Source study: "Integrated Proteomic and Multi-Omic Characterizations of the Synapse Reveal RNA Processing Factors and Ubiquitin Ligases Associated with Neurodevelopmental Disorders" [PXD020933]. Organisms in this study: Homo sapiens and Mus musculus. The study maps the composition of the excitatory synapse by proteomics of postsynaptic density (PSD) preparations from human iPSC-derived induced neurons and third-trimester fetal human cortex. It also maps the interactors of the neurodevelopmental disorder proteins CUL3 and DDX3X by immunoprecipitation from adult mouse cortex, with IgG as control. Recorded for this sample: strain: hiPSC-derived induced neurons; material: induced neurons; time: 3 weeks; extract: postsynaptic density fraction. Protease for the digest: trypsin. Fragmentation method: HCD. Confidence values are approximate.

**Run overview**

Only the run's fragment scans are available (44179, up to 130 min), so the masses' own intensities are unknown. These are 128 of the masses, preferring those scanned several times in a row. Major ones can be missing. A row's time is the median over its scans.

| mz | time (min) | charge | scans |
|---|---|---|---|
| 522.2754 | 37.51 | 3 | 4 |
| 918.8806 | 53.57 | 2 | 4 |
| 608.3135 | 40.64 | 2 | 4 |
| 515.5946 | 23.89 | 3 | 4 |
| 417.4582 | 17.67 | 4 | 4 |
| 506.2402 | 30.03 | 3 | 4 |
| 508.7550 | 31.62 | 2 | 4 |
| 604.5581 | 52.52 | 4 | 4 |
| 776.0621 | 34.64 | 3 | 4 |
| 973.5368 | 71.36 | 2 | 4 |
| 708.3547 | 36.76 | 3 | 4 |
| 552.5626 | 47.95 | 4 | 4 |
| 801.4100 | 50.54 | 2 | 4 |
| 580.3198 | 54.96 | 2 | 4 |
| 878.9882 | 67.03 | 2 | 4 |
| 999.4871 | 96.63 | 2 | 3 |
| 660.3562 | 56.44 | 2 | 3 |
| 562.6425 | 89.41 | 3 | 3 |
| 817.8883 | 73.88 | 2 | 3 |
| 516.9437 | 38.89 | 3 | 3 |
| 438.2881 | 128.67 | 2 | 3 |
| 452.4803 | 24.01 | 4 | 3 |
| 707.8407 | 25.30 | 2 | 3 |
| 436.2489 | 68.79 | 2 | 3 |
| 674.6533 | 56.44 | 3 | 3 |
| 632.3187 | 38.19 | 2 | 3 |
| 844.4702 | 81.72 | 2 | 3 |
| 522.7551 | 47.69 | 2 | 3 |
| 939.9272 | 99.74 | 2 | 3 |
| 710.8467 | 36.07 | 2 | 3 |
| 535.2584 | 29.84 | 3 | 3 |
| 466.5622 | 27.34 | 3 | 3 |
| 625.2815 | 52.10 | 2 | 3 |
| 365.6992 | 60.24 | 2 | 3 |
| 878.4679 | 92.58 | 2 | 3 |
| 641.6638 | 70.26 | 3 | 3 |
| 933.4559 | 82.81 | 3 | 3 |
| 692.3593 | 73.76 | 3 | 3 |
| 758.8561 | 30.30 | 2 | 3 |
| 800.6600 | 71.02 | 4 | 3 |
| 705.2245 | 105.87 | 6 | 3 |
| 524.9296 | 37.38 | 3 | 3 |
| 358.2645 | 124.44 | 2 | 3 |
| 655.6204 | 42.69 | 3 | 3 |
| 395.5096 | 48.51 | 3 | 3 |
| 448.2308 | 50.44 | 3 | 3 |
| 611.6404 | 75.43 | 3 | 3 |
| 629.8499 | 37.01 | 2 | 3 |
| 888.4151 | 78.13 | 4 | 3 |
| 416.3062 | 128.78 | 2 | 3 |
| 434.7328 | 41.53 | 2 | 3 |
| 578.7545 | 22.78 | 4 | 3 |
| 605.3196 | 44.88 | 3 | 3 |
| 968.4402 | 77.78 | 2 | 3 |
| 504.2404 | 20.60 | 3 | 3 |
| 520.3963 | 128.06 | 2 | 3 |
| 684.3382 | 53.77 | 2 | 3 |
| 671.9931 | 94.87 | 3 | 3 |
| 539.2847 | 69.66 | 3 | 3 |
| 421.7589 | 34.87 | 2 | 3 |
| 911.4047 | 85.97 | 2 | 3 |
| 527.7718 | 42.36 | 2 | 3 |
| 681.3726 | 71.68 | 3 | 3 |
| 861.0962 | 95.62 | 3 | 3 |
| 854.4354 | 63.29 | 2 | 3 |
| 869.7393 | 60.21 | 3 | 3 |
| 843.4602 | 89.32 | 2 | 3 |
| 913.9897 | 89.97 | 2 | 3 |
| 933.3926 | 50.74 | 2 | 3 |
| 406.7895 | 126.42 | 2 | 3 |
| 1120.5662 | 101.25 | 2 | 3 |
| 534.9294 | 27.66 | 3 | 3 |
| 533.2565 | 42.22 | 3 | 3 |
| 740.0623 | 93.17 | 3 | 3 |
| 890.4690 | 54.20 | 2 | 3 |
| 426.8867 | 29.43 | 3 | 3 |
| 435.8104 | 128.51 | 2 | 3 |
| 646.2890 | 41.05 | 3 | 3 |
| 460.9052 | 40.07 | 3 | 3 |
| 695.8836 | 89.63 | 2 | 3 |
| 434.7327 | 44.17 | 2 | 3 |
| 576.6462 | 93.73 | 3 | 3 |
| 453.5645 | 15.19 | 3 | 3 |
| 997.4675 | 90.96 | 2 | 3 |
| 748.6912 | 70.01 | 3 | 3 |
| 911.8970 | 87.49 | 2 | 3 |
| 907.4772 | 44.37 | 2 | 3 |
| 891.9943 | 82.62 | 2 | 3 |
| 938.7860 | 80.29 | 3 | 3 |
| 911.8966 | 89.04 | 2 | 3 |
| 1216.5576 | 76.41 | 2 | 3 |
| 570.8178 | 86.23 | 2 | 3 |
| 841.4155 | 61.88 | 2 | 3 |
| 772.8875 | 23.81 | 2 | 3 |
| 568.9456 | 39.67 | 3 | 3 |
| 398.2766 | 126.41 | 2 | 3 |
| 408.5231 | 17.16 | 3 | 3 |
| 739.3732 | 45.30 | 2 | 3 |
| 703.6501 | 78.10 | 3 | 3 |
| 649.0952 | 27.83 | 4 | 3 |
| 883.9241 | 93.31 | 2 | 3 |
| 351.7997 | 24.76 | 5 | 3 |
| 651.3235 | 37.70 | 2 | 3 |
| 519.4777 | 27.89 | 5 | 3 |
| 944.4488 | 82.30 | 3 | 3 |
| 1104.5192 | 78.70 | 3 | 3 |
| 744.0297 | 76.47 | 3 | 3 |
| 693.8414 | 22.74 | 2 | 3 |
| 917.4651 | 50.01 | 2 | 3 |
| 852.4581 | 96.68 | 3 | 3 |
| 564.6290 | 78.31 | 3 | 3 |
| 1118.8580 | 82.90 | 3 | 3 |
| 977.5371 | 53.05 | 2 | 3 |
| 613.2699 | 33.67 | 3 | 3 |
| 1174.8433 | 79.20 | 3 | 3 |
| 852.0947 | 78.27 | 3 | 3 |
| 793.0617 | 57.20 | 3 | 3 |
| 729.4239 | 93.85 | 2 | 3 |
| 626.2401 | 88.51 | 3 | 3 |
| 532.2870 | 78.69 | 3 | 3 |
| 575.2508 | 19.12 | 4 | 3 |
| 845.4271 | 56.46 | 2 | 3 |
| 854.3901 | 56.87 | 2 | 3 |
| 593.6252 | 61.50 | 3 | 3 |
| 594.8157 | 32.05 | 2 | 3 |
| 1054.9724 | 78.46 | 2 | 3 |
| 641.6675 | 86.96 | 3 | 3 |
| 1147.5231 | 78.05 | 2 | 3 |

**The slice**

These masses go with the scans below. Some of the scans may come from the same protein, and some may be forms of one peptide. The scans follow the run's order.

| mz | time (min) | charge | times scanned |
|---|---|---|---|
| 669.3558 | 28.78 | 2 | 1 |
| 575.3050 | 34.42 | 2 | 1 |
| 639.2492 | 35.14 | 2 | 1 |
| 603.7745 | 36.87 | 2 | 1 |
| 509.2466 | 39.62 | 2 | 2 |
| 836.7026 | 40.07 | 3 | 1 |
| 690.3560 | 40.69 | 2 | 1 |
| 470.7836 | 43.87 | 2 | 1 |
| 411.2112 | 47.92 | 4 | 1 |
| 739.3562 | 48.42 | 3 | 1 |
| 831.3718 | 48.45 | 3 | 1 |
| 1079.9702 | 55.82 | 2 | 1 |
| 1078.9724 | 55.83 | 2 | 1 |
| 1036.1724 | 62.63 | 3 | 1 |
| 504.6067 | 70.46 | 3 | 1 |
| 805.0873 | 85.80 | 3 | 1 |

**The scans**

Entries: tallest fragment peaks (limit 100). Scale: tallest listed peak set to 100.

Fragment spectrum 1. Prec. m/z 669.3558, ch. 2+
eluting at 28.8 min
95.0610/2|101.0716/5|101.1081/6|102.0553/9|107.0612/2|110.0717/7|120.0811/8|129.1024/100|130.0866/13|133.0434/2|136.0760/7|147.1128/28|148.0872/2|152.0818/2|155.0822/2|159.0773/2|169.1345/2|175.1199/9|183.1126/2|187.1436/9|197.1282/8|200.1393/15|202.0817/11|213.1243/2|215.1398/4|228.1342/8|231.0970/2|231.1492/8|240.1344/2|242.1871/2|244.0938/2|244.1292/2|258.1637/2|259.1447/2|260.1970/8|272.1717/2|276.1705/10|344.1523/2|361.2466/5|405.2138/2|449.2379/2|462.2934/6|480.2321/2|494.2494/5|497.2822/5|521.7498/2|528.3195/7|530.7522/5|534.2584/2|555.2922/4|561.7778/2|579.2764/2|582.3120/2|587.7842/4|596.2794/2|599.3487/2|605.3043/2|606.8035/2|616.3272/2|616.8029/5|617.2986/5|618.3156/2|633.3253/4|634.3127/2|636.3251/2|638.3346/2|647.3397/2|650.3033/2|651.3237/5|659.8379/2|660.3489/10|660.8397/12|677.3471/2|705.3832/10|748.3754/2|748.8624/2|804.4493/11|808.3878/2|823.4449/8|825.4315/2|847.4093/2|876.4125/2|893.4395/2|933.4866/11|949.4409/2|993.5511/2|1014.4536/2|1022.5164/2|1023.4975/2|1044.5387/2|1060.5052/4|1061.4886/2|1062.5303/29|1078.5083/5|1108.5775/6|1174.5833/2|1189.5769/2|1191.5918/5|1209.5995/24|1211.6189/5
Candidates:
1. KFEEVNETTLK - very likely, 90%
Peak identities: 147.1128 y1; 260.1970 y2; 361.2466 y3; 462.2934 y4; 705.3832 y6; 804.4493 y7; 933.4866 y8; 1062.5303 y9; 1209.5995 y10; 605.3043 y10 2+; 276.1705 b2; 405.2138 b3; 534.2584 b4; 633.3253 b5; 876.4125 b7; 1078.5083 b9; 1191.5918 b10; 129.1024 y1-H2O; 130.0866 y1-NH3; 242.1871 y2-H2O; 258.1637 b2-H2O; 259.1447 b2-NH3; 480.2321 b8-H2O 2+; 1060.5052 b9-H2O; 1061.4886 b9-NH3; 530.7522 b9-H2O 2+; 587.7842 b10-NH3 2+; 101.1081 a1; 660.3489 parent-H2O 2+; 660.8397 parent-NH3 2+; 187.1436 int. TL-CO; 197.1282 int. TL-H2O; 215.1398 int. TL; 231.0970 int. ET; 244.0938 int. NE; 102.0553 imm. E; 120.0811 imm. F

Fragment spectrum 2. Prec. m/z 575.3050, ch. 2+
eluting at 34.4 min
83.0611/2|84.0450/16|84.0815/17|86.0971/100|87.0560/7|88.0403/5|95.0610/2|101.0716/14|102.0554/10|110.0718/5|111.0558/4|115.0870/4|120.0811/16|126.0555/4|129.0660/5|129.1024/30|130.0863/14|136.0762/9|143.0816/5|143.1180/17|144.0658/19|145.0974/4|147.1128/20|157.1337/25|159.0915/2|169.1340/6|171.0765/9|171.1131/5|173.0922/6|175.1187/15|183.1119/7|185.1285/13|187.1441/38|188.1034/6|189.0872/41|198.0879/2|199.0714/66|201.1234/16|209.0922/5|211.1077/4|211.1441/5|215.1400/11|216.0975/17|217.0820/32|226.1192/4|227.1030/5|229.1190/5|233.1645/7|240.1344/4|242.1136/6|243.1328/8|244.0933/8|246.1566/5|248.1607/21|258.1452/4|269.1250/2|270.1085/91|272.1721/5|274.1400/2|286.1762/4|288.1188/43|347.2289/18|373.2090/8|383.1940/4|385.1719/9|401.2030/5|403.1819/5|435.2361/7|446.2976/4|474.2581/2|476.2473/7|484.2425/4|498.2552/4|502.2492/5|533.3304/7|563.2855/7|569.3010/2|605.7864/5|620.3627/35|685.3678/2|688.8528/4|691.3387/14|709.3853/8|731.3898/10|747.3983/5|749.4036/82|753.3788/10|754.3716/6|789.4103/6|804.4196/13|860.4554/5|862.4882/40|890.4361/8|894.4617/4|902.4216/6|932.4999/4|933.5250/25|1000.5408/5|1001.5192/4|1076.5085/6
Candidates:
1. DTAIESSVVTK - near certain, 99%
Peak identities: 147.1128 y1; 248.1607 y2; 347.2289 y3; 446.2976 y4; 533.3304 y5; 620.3627 y6; 749.4036 y7; 862.4882 y8; 933.5250 y9; 217.0820 b2; 288.1188 b3; 401.2030 b4; 129.1024 y1-H2O; 130.0863 y1-NH3; 731.3898 y7-H2O; 199.0714 b2-H2O; 270.1085 b3-H2O; 383.1940 b4-H2O; 88.0403 a1; 189.0872 a2; 373.2090 a4; 145.0974 int. TA-CO; 157.1337 int. AI-CO; 173.0922 int. TA; 183.1119 int. VT-H2O; 185.1285 int. AI; 201.1234 int. VT; 215.1400 int. IE-CO; 243.1328 int. IE; 274.1400 int. SSV; 286.1762 int. TAI; 403.1819 int. ESSV; 84.0450 imm. E-H2O; 84.0815 imm. K-NH3; 86.0971 imm. L/I; 102.0554 imm. E

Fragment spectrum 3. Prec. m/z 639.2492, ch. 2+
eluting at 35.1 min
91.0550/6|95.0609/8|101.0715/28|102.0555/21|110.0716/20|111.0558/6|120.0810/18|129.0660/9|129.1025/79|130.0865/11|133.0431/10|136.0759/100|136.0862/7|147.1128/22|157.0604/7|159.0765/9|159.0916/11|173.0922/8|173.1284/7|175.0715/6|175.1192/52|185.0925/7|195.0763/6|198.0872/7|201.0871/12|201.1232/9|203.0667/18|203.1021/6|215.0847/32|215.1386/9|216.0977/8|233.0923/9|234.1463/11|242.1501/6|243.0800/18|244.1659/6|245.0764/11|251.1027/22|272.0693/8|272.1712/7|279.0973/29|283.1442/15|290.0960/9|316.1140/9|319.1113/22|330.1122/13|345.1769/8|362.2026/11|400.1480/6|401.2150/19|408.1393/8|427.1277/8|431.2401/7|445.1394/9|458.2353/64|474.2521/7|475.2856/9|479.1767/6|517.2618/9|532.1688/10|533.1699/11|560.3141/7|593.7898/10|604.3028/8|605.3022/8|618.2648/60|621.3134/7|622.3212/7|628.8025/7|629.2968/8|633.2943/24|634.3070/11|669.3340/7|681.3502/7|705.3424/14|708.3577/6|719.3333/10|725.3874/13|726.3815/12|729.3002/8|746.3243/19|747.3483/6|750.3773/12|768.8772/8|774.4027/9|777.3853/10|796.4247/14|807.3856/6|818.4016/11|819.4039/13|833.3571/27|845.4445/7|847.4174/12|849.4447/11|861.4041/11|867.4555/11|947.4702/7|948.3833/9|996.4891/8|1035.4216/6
Candidates:
1. C[Pyro-carbamidomethyl]VSDSQC[Carbamidomethyl]GPER - likely, 75%
Peak identities: 175.1192 y1; 401.2150 y3; 458.2353 y4; 618.2648 y5; 746.3243 y6; 833.3571 y7; 948.3833 y8; 1035.4216 y9; 243.0800 b2; 330.1122 b3; 445.1394 b4; 532.1688 b5; 729.3002 y6-NH3; 427.1277 b4-H2O; 215.0847 a2; 290.0960 int. SDS; 101.0715 imm. Q; 102.0555 imm. E; 133.0431 imm. C(cam)

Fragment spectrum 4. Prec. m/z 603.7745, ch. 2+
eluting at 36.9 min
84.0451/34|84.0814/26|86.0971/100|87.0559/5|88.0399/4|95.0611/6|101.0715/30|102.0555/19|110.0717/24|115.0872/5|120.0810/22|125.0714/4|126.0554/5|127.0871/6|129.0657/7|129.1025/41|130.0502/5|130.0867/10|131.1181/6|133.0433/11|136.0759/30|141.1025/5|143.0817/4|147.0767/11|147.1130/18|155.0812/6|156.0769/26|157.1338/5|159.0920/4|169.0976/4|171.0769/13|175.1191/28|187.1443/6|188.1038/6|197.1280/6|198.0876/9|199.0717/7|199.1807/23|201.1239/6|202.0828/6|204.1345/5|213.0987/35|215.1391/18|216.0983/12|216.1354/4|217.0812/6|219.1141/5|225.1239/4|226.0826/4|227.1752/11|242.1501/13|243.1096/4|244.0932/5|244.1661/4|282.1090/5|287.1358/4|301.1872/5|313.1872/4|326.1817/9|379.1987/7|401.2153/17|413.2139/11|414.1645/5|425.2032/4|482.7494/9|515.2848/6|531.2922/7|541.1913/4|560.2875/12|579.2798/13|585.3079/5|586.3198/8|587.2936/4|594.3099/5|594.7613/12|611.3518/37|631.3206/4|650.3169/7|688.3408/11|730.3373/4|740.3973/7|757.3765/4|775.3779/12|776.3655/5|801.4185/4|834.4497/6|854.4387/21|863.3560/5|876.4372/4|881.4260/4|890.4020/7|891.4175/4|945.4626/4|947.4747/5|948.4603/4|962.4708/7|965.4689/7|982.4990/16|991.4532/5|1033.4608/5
Candidates:
1. QSTDSGAFSIGH - near certain, 99%
Peak identities: 156.0769 y1; 213.0987 y2; 326.1817 y3; 413.2139 y4; 560.2875 y5; 631.3206 y6; 688.3408 y7; 775.3779 y8; 890.4020 y9; 991.4532 y10; 216.0983 b2; 757.3765 y8-H2O; 198.0876 b2-H2O; 199.0717 b2-NH3; 414.1645 b4-H2O; 863.3560 b9-H2O; 1033.4608 b11-H2O; 101.0715 a1; 188.1038 a2; 594.7613 parent-H2O 2+; 84.0451 imm. Q-NH3; 86.0971 imm. L/I; 88.0399 imm. D; 110.0717 imm. H; 120.0810 imm. F

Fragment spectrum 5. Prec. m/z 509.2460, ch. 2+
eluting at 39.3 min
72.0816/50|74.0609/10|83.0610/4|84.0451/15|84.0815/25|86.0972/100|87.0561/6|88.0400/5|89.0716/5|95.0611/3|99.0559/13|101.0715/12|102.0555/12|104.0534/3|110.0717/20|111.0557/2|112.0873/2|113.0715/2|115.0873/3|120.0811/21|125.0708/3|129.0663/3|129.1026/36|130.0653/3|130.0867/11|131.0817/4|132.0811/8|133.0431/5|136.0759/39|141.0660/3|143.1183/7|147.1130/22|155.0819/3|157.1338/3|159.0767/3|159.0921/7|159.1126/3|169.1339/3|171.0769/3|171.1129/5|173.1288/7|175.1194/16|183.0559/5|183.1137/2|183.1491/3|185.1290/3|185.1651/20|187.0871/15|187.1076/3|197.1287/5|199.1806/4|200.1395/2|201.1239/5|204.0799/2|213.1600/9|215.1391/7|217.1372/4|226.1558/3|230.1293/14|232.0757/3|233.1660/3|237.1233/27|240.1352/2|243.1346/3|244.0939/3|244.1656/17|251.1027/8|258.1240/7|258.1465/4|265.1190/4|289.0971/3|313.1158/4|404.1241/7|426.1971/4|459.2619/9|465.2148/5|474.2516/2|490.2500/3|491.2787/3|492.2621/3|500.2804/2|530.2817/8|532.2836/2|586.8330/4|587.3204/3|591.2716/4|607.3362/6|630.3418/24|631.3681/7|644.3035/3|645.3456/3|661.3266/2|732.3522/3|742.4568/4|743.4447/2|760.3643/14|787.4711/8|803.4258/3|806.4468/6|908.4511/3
Candidates:
1. AWDQC[Carbamidomethyl]IPK - very likely, 85%
Peak identities: 147.1130 y1; 244.1656 y2; 645.3456 y5; 760.3643 y6; 258.1240 b2; 129.1026 y1-H2O; 130.0867 y1-NH3; 226.1558 y2-H2O; 465.2148 y7-NH3 2+; 230.1293 a2; 404.1241 int. DQC[Carbamidomethyl]; 84.0451 imm. Q-NH3; 84.0815 imm. K-NH3; 86.0972 imm. L/I; 88.0400 imm. D; 101.0715 imm. Q; 133.0431 imm. C(cam); 159.0921 imm. W

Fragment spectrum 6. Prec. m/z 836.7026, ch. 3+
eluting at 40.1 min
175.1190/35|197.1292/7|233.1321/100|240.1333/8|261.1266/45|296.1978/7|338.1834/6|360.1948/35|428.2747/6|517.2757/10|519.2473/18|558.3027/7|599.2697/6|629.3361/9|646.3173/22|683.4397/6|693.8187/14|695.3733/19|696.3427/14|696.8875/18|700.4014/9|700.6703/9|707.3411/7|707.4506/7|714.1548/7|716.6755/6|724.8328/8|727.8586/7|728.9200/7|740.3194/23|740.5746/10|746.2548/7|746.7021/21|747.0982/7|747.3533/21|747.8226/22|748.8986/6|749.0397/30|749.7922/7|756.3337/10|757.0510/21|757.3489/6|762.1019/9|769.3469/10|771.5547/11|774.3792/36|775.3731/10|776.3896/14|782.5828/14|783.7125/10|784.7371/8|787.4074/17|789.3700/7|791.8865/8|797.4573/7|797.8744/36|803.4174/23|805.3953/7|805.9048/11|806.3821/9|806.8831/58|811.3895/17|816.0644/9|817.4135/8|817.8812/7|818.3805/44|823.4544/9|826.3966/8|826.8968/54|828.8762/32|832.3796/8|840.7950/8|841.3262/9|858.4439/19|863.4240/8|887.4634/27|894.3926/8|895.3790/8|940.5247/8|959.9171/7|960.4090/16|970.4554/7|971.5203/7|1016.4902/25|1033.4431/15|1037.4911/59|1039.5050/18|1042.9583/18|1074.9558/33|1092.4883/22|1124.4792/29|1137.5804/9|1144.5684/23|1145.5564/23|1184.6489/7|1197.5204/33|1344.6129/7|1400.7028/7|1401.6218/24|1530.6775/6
Candidates:
1. M[Oxidation]IVTENQM[Oxidation]QGFC[Carbamidomethyl]PESEEKYR - near certain, 99%
Peak identities: 175.1190 y1; 338.1834 y2; 811.3895 y6; 1037.4911 y8; 519.2473 y8 2+; 1197.5204 y9; 599.2697 y9 2+; 1344.6129 y10; 1401.6218 y11; 959.9171 y15 2+; 1074.9558 y17 2+; 1124.4792 y18 2+; 261.1266 b2; 360.1948 b3; 832.3796 b7; 707.3411 y5-NH3; 756.3337 y12-H2O 2+; 1042.9583 y17-CH4SO 2+; 1092.4883 y18-CH4SO 2+; 197.1292 b2-CH4SO; 296.1978 b3-CH4SO; 233.1321 a2

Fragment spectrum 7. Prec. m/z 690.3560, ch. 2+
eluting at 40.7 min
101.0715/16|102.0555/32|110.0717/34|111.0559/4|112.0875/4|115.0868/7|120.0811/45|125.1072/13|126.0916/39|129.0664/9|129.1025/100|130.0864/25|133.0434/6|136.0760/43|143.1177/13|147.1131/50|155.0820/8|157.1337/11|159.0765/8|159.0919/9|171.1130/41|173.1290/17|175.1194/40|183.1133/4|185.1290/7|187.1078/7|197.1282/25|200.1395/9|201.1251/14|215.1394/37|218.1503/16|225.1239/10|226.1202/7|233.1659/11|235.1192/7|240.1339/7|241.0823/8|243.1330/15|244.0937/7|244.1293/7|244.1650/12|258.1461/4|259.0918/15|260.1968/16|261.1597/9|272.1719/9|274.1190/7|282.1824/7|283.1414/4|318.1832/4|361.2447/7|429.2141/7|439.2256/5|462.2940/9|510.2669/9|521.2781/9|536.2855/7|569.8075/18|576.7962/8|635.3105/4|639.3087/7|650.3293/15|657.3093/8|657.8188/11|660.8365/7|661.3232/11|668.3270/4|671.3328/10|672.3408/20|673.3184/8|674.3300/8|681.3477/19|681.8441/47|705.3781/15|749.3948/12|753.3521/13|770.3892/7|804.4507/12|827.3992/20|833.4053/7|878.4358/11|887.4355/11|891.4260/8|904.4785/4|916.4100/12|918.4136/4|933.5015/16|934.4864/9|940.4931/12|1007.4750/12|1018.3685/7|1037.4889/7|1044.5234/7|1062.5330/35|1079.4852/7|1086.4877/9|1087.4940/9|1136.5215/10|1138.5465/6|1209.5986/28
Relative to scan 1, the neutral mass is about 42.00 Da heavier. Shared peaks include scan 1's y2, y3, y4, y6, y7, y8, y9 and y10. Shifted by that mass: scan 1's b7 to 918.4136.
Candidates:
1. [Acetyl]-KFEEVNETTLK - very likely, 90%
Peak identities: 147.1131 y1; 260.1968 y2; 361.2447 y3; 462.2940 y4; 705.3781 y6; 804.4507 y7; 933.5015 y8; 1062.5330 y9; 1209.5986 y10; 171.1130 b1; 318.1832 b2; 918.4136 b7; 129.1025 y1-H2O; 130.0864 y1-NH3; 1044.5234 y9-H2O; 429.2141 b3-H2O; 143.1177 a1; 681.3477 parent-H2O 2+; 681.8441 parent-NH3 2+; 102.0555 imm. E; 120.0811 imm. F

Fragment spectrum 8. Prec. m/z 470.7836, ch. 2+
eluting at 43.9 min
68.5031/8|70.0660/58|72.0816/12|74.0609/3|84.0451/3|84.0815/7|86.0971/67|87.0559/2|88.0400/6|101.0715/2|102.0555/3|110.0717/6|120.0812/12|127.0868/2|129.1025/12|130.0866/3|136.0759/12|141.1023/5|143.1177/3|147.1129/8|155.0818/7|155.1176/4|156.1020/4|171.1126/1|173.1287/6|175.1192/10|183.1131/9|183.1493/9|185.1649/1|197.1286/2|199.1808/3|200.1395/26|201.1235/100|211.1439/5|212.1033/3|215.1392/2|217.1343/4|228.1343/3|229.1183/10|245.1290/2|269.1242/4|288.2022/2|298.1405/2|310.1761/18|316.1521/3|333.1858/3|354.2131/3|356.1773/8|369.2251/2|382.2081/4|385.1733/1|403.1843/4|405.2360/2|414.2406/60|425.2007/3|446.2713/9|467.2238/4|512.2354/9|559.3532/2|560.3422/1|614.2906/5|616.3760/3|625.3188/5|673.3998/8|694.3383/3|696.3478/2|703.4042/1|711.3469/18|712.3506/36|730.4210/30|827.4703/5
Candidates:
1. LPGGGILTGR - near certain, 99%
Peak identities: 175.1192 y1; 333.1858 y3; 446.2713 y4; 559.3532 y5; 616.3760 y6; 673.3998 y7; 730.4210 y8; 827.4703 y9; 414.2406 y9 2+; 211.1439 b2; 382.2081 b5; 405.2360 y9-H2O 2+; 183.1493 a2; 354.2131 a5; 212.1033 int. PGG; 228.1343 int. GGI; 269.1242 int. PGGG; 70.0660 imm. P; 74.0609 imm. T; 86.0971 imm. L/I

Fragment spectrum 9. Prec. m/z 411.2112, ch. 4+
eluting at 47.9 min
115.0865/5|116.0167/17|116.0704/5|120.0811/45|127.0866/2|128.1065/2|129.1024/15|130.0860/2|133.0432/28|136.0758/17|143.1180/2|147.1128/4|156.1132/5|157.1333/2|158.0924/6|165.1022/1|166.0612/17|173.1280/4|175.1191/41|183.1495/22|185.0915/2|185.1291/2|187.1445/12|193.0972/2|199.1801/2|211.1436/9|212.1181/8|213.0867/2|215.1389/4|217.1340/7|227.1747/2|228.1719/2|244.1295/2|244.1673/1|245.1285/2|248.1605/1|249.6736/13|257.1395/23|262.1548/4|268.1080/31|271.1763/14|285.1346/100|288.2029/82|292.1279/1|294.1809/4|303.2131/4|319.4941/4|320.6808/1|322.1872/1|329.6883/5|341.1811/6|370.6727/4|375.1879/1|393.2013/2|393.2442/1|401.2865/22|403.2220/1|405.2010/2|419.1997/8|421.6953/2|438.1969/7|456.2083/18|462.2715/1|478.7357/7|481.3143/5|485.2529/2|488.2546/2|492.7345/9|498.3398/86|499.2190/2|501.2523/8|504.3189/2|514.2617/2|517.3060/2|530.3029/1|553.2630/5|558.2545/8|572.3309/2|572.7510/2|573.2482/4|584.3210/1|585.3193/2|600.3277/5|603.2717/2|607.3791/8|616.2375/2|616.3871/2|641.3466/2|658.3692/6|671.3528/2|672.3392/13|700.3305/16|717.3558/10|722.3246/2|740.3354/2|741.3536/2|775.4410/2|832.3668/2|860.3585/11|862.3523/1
Candidates:
1. FHPDKDPFC[Carbamidomethyl]PILR - near certain, 99%
Peak identities: 175.1191 y1; 288.2029 y2; 401.2865 y3; 498.3398 y4; 249.6736 y4 2+; 658.3692 y5; 329.6883 y5 2+; 403.2220 y6 2+; 285.1346 b2; 740.3354 b6; 370.6727 b6 2+; 419.1997 b7 2+; 492.7345 b8 2+; 572.7510 b9 2+; 158.0924 y1-NH3; 271.1763 y2-NH3; 481.3143 y4-NH3; 641.3466 y5-NH3; 722.3246 b6-H2O; 257.1395 a2; 183.1495 int. PI-CO; 185.0915 int. PD-CO; 199.1801 int. IL-CO; 211.1436 int. PI; 213.0867 int. PD; 217.1340 int. PF-CO; 227.1747 int. IL; 244.1295 int. DK; 245.1285 int. PF; 341.1811 int. PDK; 456.2083 int. PDKD; 553.2630 int. PDKDP; 700.3305 int. PDKDPF; 120.0811 imm. F; 133.0432 imm. C(cam)

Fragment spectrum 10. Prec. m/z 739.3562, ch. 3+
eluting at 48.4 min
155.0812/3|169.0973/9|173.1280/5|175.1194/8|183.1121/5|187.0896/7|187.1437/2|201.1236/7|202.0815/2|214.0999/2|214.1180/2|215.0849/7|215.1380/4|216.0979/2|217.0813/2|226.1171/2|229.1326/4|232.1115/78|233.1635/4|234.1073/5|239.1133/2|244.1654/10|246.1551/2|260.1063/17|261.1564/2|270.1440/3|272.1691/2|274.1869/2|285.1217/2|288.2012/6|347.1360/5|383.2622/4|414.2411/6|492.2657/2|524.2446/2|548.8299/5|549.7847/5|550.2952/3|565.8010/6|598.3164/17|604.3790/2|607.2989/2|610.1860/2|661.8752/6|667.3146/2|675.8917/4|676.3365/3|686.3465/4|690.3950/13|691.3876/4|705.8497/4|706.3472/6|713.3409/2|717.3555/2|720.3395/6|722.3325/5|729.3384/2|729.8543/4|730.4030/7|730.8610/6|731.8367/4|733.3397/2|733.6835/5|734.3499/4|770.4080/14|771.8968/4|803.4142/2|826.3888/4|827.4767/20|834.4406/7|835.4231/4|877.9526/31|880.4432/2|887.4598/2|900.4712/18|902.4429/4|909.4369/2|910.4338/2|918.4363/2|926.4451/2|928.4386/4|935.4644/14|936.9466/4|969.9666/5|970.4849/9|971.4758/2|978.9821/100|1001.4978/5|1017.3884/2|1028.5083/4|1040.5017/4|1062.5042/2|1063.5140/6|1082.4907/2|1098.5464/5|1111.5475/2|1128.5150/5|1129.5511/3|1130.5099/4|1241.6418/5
Relative to scan 8, the neutral mass is about 1275.49 Da heavier. Recurring here: scan 8's y1, y9 and y9 2+.
Candidates:
1. C[Carbamidomethyl]VSDSQC[Carbamidomethyl]GPERLPGGGILTGR - near certain, 99%
Peak identities: 175.1194 y1; 827.4767 y9; 414.2411 y9 2+; 548.8299 y11 2+; 661.8752 y13 2+; 690.3950 y14 2+; 770.4080 y15 2+; 834.4406 y16 2+; 877.9526 y17 2+; 935.4644 y18 2+; 978.9821 y19 2+; 1028.5083 y20 2+; 260.1063 b2; 347.1360 b3; 926.4451 y18-H2O 2+; 969.9666 y19-H2O 2+; 970.4849 y19-NH3 2+; 232.1115 a2; 733.6835 parent-NH3 3+; 155.0812 int. GP; 187.1437 int. LT-CO; 215.1380 int. LT; 216.0979 int. SQ

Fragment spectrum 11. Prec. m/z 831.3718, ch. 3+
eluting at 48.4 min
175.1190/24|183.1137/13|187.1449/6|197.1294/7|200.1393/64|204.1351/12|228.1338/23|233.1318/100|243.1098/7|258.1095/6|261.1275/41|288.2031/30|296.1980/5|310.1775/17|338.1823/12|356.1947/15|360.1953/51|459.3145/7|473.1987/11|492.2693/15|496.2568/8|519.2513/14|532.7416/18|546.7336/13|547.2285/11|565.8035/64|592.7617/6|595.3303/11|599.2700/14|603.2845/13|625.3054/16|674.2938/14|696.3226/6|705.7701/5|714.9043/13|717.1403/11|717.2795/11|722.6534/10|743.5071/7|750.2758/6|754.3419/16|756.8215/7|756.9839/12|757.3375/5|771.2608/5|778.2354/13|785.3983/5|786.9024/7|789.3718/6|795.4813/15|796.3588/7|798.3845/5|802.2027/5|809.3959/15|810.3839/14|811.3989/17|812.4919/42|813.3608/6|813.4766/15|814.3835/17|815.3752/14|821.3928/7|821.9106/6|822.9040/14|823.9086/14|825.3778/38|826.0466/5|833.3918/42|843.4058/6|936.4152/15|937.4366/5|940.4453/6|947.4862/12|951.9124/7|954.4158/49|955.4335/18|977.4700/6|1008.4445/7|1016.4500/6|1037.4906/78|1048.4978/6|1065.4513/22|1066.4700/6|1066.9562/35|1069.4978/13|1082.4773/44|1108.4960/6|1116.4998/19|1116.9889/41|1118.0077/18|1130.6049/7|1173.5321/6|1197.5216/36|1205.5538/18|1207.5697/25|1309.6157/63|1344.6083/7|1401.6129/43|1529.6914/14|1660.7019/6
Against scan 6, the neutral mass is about 15.99 Da lighter. The peaks in common include scan 6's y2, y6, y8, y8 2+, y9, y9 2+, y10 and y11. Shifted by that mass, divided by the ion's charge: scan 6's y15 2+ to 951.9124, y17 2+ to 1066.9562, y18 2+ to 1116.4998.
Candidates:
1. M[Oxidation]IVTENQMQGFC[Carbamidomethyl]PESEEKYR - near certain, 99%
Peak identities: 175.1190 y1; 338.1823 y2; 595.3303 y4; 811.3989 y6; 940.4453 y7; 1037.4906 y8; 519.2513 y8 2+; 1197.5216 y9; 599.2700 y9 2+; 1344.6083 y10; 1401.6129 y11; 1529.6914 y12; 1660.7019 y13; 951.9124 y15 2+; 1016.4500 y16 2+; 1066.9562 y17 2+; 1116.4998 y18 2+; 261.1275 b2; 360.1953 b3; 756.8215 y12-NH3 2+; 197.1294 b2-CH4SO; 296.1980 b3-CH4SO; 814.3835 b7-H2O; 815.3752 b7-NH3; 233.1318 a2; 825.3778 parent-H2O 3+; 473.1987 int. TENQ

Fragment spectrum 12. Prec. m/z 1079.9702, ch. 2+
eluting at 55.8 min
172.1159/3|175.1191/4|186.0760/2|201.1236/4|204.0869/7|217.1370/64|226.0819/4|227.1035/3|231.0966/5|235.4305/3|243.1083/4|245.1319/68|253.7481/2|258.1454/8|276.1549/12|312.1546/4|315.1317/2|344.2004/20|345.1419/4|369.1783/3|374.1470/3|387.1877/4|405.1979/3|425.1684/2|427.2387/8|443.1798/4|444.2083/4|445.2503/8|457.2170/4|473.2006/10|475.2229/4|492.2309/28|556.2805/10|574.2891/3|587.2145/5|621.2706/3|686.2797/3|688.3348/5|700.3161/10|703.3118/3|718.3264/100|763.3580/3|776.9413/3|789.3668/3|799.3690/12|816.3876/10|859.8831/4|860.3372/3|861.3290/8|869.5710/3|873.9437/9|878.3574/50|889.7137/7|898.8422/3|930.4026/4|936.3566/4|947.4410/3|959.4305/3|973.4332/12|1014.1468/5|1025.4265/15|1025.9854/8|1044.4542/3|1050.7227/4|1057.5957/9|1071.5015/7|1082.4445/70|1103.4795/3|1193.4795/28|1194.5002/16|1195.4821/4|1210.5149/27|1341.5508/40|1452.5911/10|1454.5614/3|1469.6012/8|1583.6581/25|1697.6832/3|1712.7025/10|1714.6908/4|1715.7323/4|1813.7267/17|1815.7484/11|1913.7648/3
Candidates:
1. MIVTENQMQGFC[Carbamidomethyl]PESEEK selected as M+2 - near certain, 99%
Peak identities: 276.1549 y2; 405.1979 y3; 492.2309 y4; 621.2706 y5; 718.3264 y6; 878.3574 y7; 1025.4265 y8; 1082.4445 y9; 1210.5149 y10; 1341.5508 y11; 1469.6012 y12; 1583.6581 y13; 1712.7025 y14; 1813.7267 y15; 245.1319 b2; 344.2004 b3; 445.2503 b4; 574.2891 b5; 688.3348 b6; 816.3876 b7; 947.4410 b8; 258.1454 y2-H2O; 387.1877 y3-H2O; 700.3161 y6-H2O; 860.3372 y7-H2O; 861.3290 y7-NH3; 1193.4795 y10-NH3; 1452.5911 y12-NH3; 898.8422 y15-NH3 2+; 427.2387 b4-H2O; 556.2805 b5-H2O; 799.3690 b7-NH3; 930.4026 b8-NH3; 217.1370 a2; 201.1236 int. VT; 227.1035 int. PE; 231.0966 int. TE; 243.1083 int. NQ; 345.1419 int. TEN; 374.1470 int. NQM; 443.1798 int. PESE; 444.2083 int. VTEN; 473.2006 int. TENQ

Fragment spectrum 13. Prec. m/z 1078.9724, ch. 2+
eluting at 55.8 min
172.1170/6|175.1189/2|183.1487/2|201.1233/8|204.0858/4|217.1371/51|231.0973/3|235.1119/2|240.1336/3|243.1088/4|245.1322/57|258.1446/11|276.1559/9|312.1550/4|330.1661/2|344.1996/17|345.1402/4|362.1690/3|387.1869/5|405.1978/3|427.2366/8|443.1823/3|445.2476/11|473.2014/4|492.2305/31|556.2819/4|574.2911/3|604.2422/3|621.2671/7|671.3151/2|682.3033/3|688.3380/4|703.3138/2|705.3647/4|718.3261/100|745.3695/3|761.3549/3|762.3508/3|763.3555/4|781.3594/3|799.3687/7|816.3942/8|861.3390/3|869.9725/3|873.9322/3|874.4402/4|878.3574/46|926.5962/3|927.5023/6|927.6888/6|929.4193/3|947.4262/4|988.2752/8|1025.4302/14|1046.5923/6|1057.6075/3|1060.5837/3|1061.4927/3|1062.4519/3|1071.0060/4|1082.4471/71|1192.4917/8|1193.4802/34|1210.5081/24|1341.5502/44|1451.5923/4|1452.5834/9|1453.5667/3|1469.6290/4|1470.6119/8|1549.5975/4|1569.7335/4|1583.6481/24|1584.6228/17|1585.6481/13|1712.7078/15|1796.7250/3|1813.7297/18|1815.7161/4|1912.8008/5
Candidates:
1. MIVTENQMQGFC[Carbamidomethyl]PESEEK - near certain, 99%
Peak identities: 276.1559 y2; 405.1978 y3; 492.2305 y4; 621.2671 y5; 718.3261 y6; 878.3574 y7; 1025.4302 y8; 1082.4471 y9; 1210.5081 y10; 1341.5502 y11; 1583.6481 y13; 1712.7078 y14; 1813.7297 y15; 1912.8008 y16; 245.1322 b2; 344.1996 b3; 445.2476 b4; 574.2911 b5; 688.3380 b6; 816.3942 b7; 947.4262 b8; 258.1446 y2-H2O; 387.1869 y3-H2O; 604.2422 y5-NH3; 861.3390 y7-NH3; 1192.4917 y10-H2O; 1193.4802 y10-NH3; 1451.5923 y12-H2O; 1452.5834 y12-NH3; 1796.7250 y15-NH3; 427.2366 b4-H2O; 556.2819 b5-H2O; 671.3151 b6-NH3; 799.3687 b7-NH3; 929.4193 b8-H2O; 217.1371 a2; 201.1233 int. VT; 231.0973 int. TE; 243.1088 int. NQ; 312.1550 int. VTE-H2O; 330.1661 int. VTE; 345.1402 int. TEN; 473.2014 int. TENQ

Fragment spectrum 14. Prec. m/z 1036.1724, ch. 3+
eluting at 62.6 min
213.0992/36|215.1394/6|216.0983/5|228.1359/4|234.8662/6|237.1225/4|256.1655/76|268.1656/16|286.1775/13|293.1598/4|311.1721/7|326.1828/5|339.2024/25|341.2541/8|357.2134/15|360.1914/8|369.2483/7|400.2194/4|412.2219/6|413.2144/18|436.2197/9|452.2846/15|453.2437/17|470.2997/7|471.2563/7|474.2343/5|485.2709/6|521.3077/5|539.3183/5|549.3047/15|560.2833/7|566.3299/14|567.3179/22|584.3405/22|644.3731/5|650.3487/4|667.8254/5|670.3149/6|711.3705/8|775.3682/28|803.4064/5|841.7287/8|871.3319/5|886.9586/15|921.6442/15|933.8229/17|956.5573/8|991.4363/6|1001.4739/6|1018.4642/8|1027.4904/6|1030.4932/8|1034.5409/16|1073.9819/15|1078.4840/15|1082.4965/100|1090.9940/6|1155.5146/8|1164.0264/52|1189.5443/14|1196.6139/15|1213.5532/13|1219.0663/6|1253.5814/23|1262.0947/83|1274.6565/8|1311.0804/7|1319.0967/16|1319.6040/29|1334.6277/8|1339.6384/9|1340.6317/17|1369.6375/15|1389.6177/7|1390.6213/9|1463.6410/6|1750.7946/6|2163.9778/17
Compared with scan 4, this peptide measures about 1899.96 Da heavier. Recurring here: scan 4's y2, y3, y4, y5, y8 and y10.
Candidates:
1. IAALTNPVYPSDQTTAEKQSTDSGAFSIGH - near certain, 99%
Peak identities: 213.0992 y2; 326.1828 y3; 413.2144 y4; 560.2833 y5; 775.3682 y8; 991.4363 y10; 1078.4840 y11; 1334.6277 y13; 667.8254 y13 2+; 2163.9778 y21; 1082.4965 y21 2+; 1164.0264 y22 2+; 1213.5532 y23 2+; 1262.0947 y24 2+; 1319.0967 y25 2+; 1369.6375 y26 2+; 256.1655 b3; 369.2483 b4; 470.2997 b5; 584.3405 b6; 1073.9819 y21-NH3 2+; 1155.5146 y22-NH3 2+; 1253.5814 y24-NH3 2+; 452.2846 b5-H2O; 566.3299 b6-H2O; 567.3179 b6-NH3; 341.2541 a4; 1030.4932 parent-NH3 3+; 215.1394 int. LT; 216.0983 int. TN; 268.1656 int. ALT-H2O; 286.1775 int. ALT; 311.1721 int. NPV; 357.2134 int. AALT; 360.1914 int. PVY; 400.2194 int. ALTN; 412.2219 int. TNPV; 474.2343 int. NPVY; 1319.6040 y25 2+ M+1

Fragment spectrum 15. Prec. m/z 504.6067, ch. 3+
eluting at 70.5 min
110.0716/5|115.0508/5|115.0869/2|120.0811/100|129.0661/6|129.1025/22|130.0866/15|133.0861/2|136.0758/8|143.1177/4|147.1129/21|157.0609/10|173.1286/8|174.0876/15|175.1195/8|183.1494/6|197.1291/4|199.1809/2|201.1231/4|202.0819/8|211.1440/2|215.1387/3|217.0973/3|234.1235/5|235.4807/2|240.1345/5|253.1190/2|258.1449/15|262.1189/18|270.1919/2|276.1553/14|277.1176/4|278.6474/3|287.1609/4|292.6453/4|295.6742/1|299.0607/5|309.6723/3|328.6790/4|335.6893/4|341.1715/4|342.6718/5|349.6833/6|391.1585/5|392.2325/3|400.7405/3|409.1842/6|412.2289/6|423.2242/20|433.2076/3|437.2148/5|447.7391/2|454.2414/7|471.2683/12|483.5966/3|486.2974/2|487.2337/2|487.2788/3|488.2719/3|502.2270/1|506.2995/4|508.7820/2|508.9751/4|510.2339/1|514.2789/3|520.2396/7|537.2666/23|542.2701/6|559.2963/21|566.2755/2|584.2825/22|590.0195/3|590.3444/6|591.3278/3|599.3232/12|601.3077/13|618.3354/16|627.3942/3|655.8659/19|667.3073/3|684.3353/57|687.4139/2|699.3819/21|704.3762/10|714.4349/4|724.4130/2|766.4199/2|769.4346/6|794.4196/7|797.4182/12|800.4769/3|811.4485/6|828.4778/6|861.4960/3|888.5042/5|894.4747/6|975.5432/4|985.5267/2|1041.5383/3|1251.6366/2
Candidates:
1. NSIRFPLFNFEK - near certain, 99%
Peak identities: 147.1129 y1; 276.1553 y2; 423.2242 y3; 537.2666 y4; 684.3353 y5; 342.6718 y5 2+; 797.4182 y6; 894.4747 y7; 447.7391 y7 2+; 1041.5383 y8; 599.3232 y9 2+; 655.8659 y10 2+; 699.3819 y11 2+; 202.0819 b2; 471.2683 b4; 618.3354 b5; 309.6723 b5 2+; 828.4778 b7; 975.5432 b8; 488.2719 b8 2+; 129.1025 y1-H2O; 130.0866 y1-NH3; 258.1449 y2-H2O; 520.2396 y4-NH3; 667.3073 y5-NH3; 454.2414 b4-NH3; 601.3077 b5-NH3; 349.6833 b6-NH3 2+; 811.4485 b7-NH3; 174.0876 a2; 590.3444 a5; 800.4769 a7; 173.1286 int. SI-CO; 183.1494 int. PL-CO; 201.1231 int. SI; 211.1440 int. PL; 234.1235 int. FN-CO; 262.1189 int. FN; 270.1919 int. IR; 277.1176 int. FE; 391.1585 int. NFE; 409.1842 int. FNF; 120.0811 imm. F

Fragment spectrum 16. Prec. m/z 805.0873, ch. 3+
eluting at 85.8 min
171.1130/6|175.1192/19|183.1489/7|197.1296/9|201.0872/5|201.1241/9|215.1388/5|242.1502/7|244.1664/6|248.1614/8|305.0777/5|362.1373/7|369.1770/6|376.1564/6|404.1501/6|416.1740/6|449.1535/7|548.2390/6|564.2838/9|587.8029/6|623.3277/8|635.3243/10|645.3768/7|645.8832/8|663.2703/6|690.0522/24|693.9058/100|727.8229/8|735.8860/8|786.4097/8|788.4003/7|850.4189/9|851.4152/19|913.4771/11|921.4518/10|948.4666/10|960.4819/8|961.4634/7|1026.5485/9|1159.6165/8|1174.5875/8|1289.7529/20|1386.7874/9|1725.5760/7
Candidates:
1. VM[Oxidation]DVSDYVTPPQGTSVFVIITK selected as M+1 - very likely, 90%
Peak identities: 248.1614 y2; 1289.7529 y12; 645.3768 y12 2+; 1386.7874 y13; 693.9058 y13 2+; 362.1373 b3; 548.2390 b5; 663.2703 b6; 645.8832 y12 2+ M+1

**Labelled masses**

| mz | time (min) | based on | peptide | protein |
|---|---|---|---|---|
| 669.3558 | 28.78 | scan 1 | KFEEVNETTLK | P2RX3 |
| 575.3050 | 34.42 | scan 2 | DTAIESSVVTK | P2RX3 |
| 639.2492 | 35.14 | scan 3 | C[Pyro-carbamidomethyl]VSDSQC[Carbamidomethyl]GPER (uncertain) | P2RX3, if the peptide is right |
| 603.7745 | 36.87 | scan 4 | QSTDSGAFSIGH | P2RX3 |
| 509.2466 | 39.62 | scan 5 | AWDQC[Carbamidomethyl]IPK | P2RX3 |
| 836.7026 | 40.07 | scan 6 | M[Oxidation]IVTENQM[Oxidation]QGFC[Carbamidomethyl]PESEEKYR | P2RX3 |
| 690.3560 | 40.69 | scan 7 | [Acetyl]-KFEEVNETTLK | P2RX3 |
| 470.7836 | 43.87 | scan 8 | LPGGGILTGR | P2RX3 |
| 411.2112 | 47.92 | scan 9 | FHPDKDPFC[Carbamidomethyl]PILR | P2RX3 |
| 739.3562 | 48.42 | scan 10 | C[Carbamidomethyl]VSDSQC[Carbamidomethyl]GPERLPGGGILTGR | P2RX3 |
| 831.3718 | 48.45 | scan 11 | M[Oxidation]IVTENQMQGFC[Carbamidomethyl]PESEEKYR | P2RX3 |
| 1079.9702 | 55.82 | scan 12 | MIVTENQMQGFC[Carbamidomethyl]PESEEK selected as M+2 | P2RX3 |
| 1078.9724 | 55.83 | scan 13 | MIVTENQMQGFC[Carbamidomethyl]PESEEK | P2RX3 |
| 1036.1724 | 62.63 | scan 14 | IAALTNPVYPSDQTTAEKQSTDSGAFSIGH | P2RX3 |
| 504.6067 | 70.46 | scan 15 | NSIRFPLFNFEK | P2RX3 |
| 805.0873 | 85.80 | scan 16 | VM[Oxidation]DVSDYVTPPQGTSVFVIITK selected as M+1 | P2RX3 |

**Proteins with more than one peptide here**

- Scans 1, 2, 4, 5, 6, 7, 8, 9, 10, 11, 12, 13, 14, 15 and 16: 12 peptides of P2X purinoceptor 3 (P2RX3, P56373). These scans cover residues 53-63, 74-136, 177-188, 205-217, 252-259 and 357-397 of its 397 residues. Scan 3 may belong here too.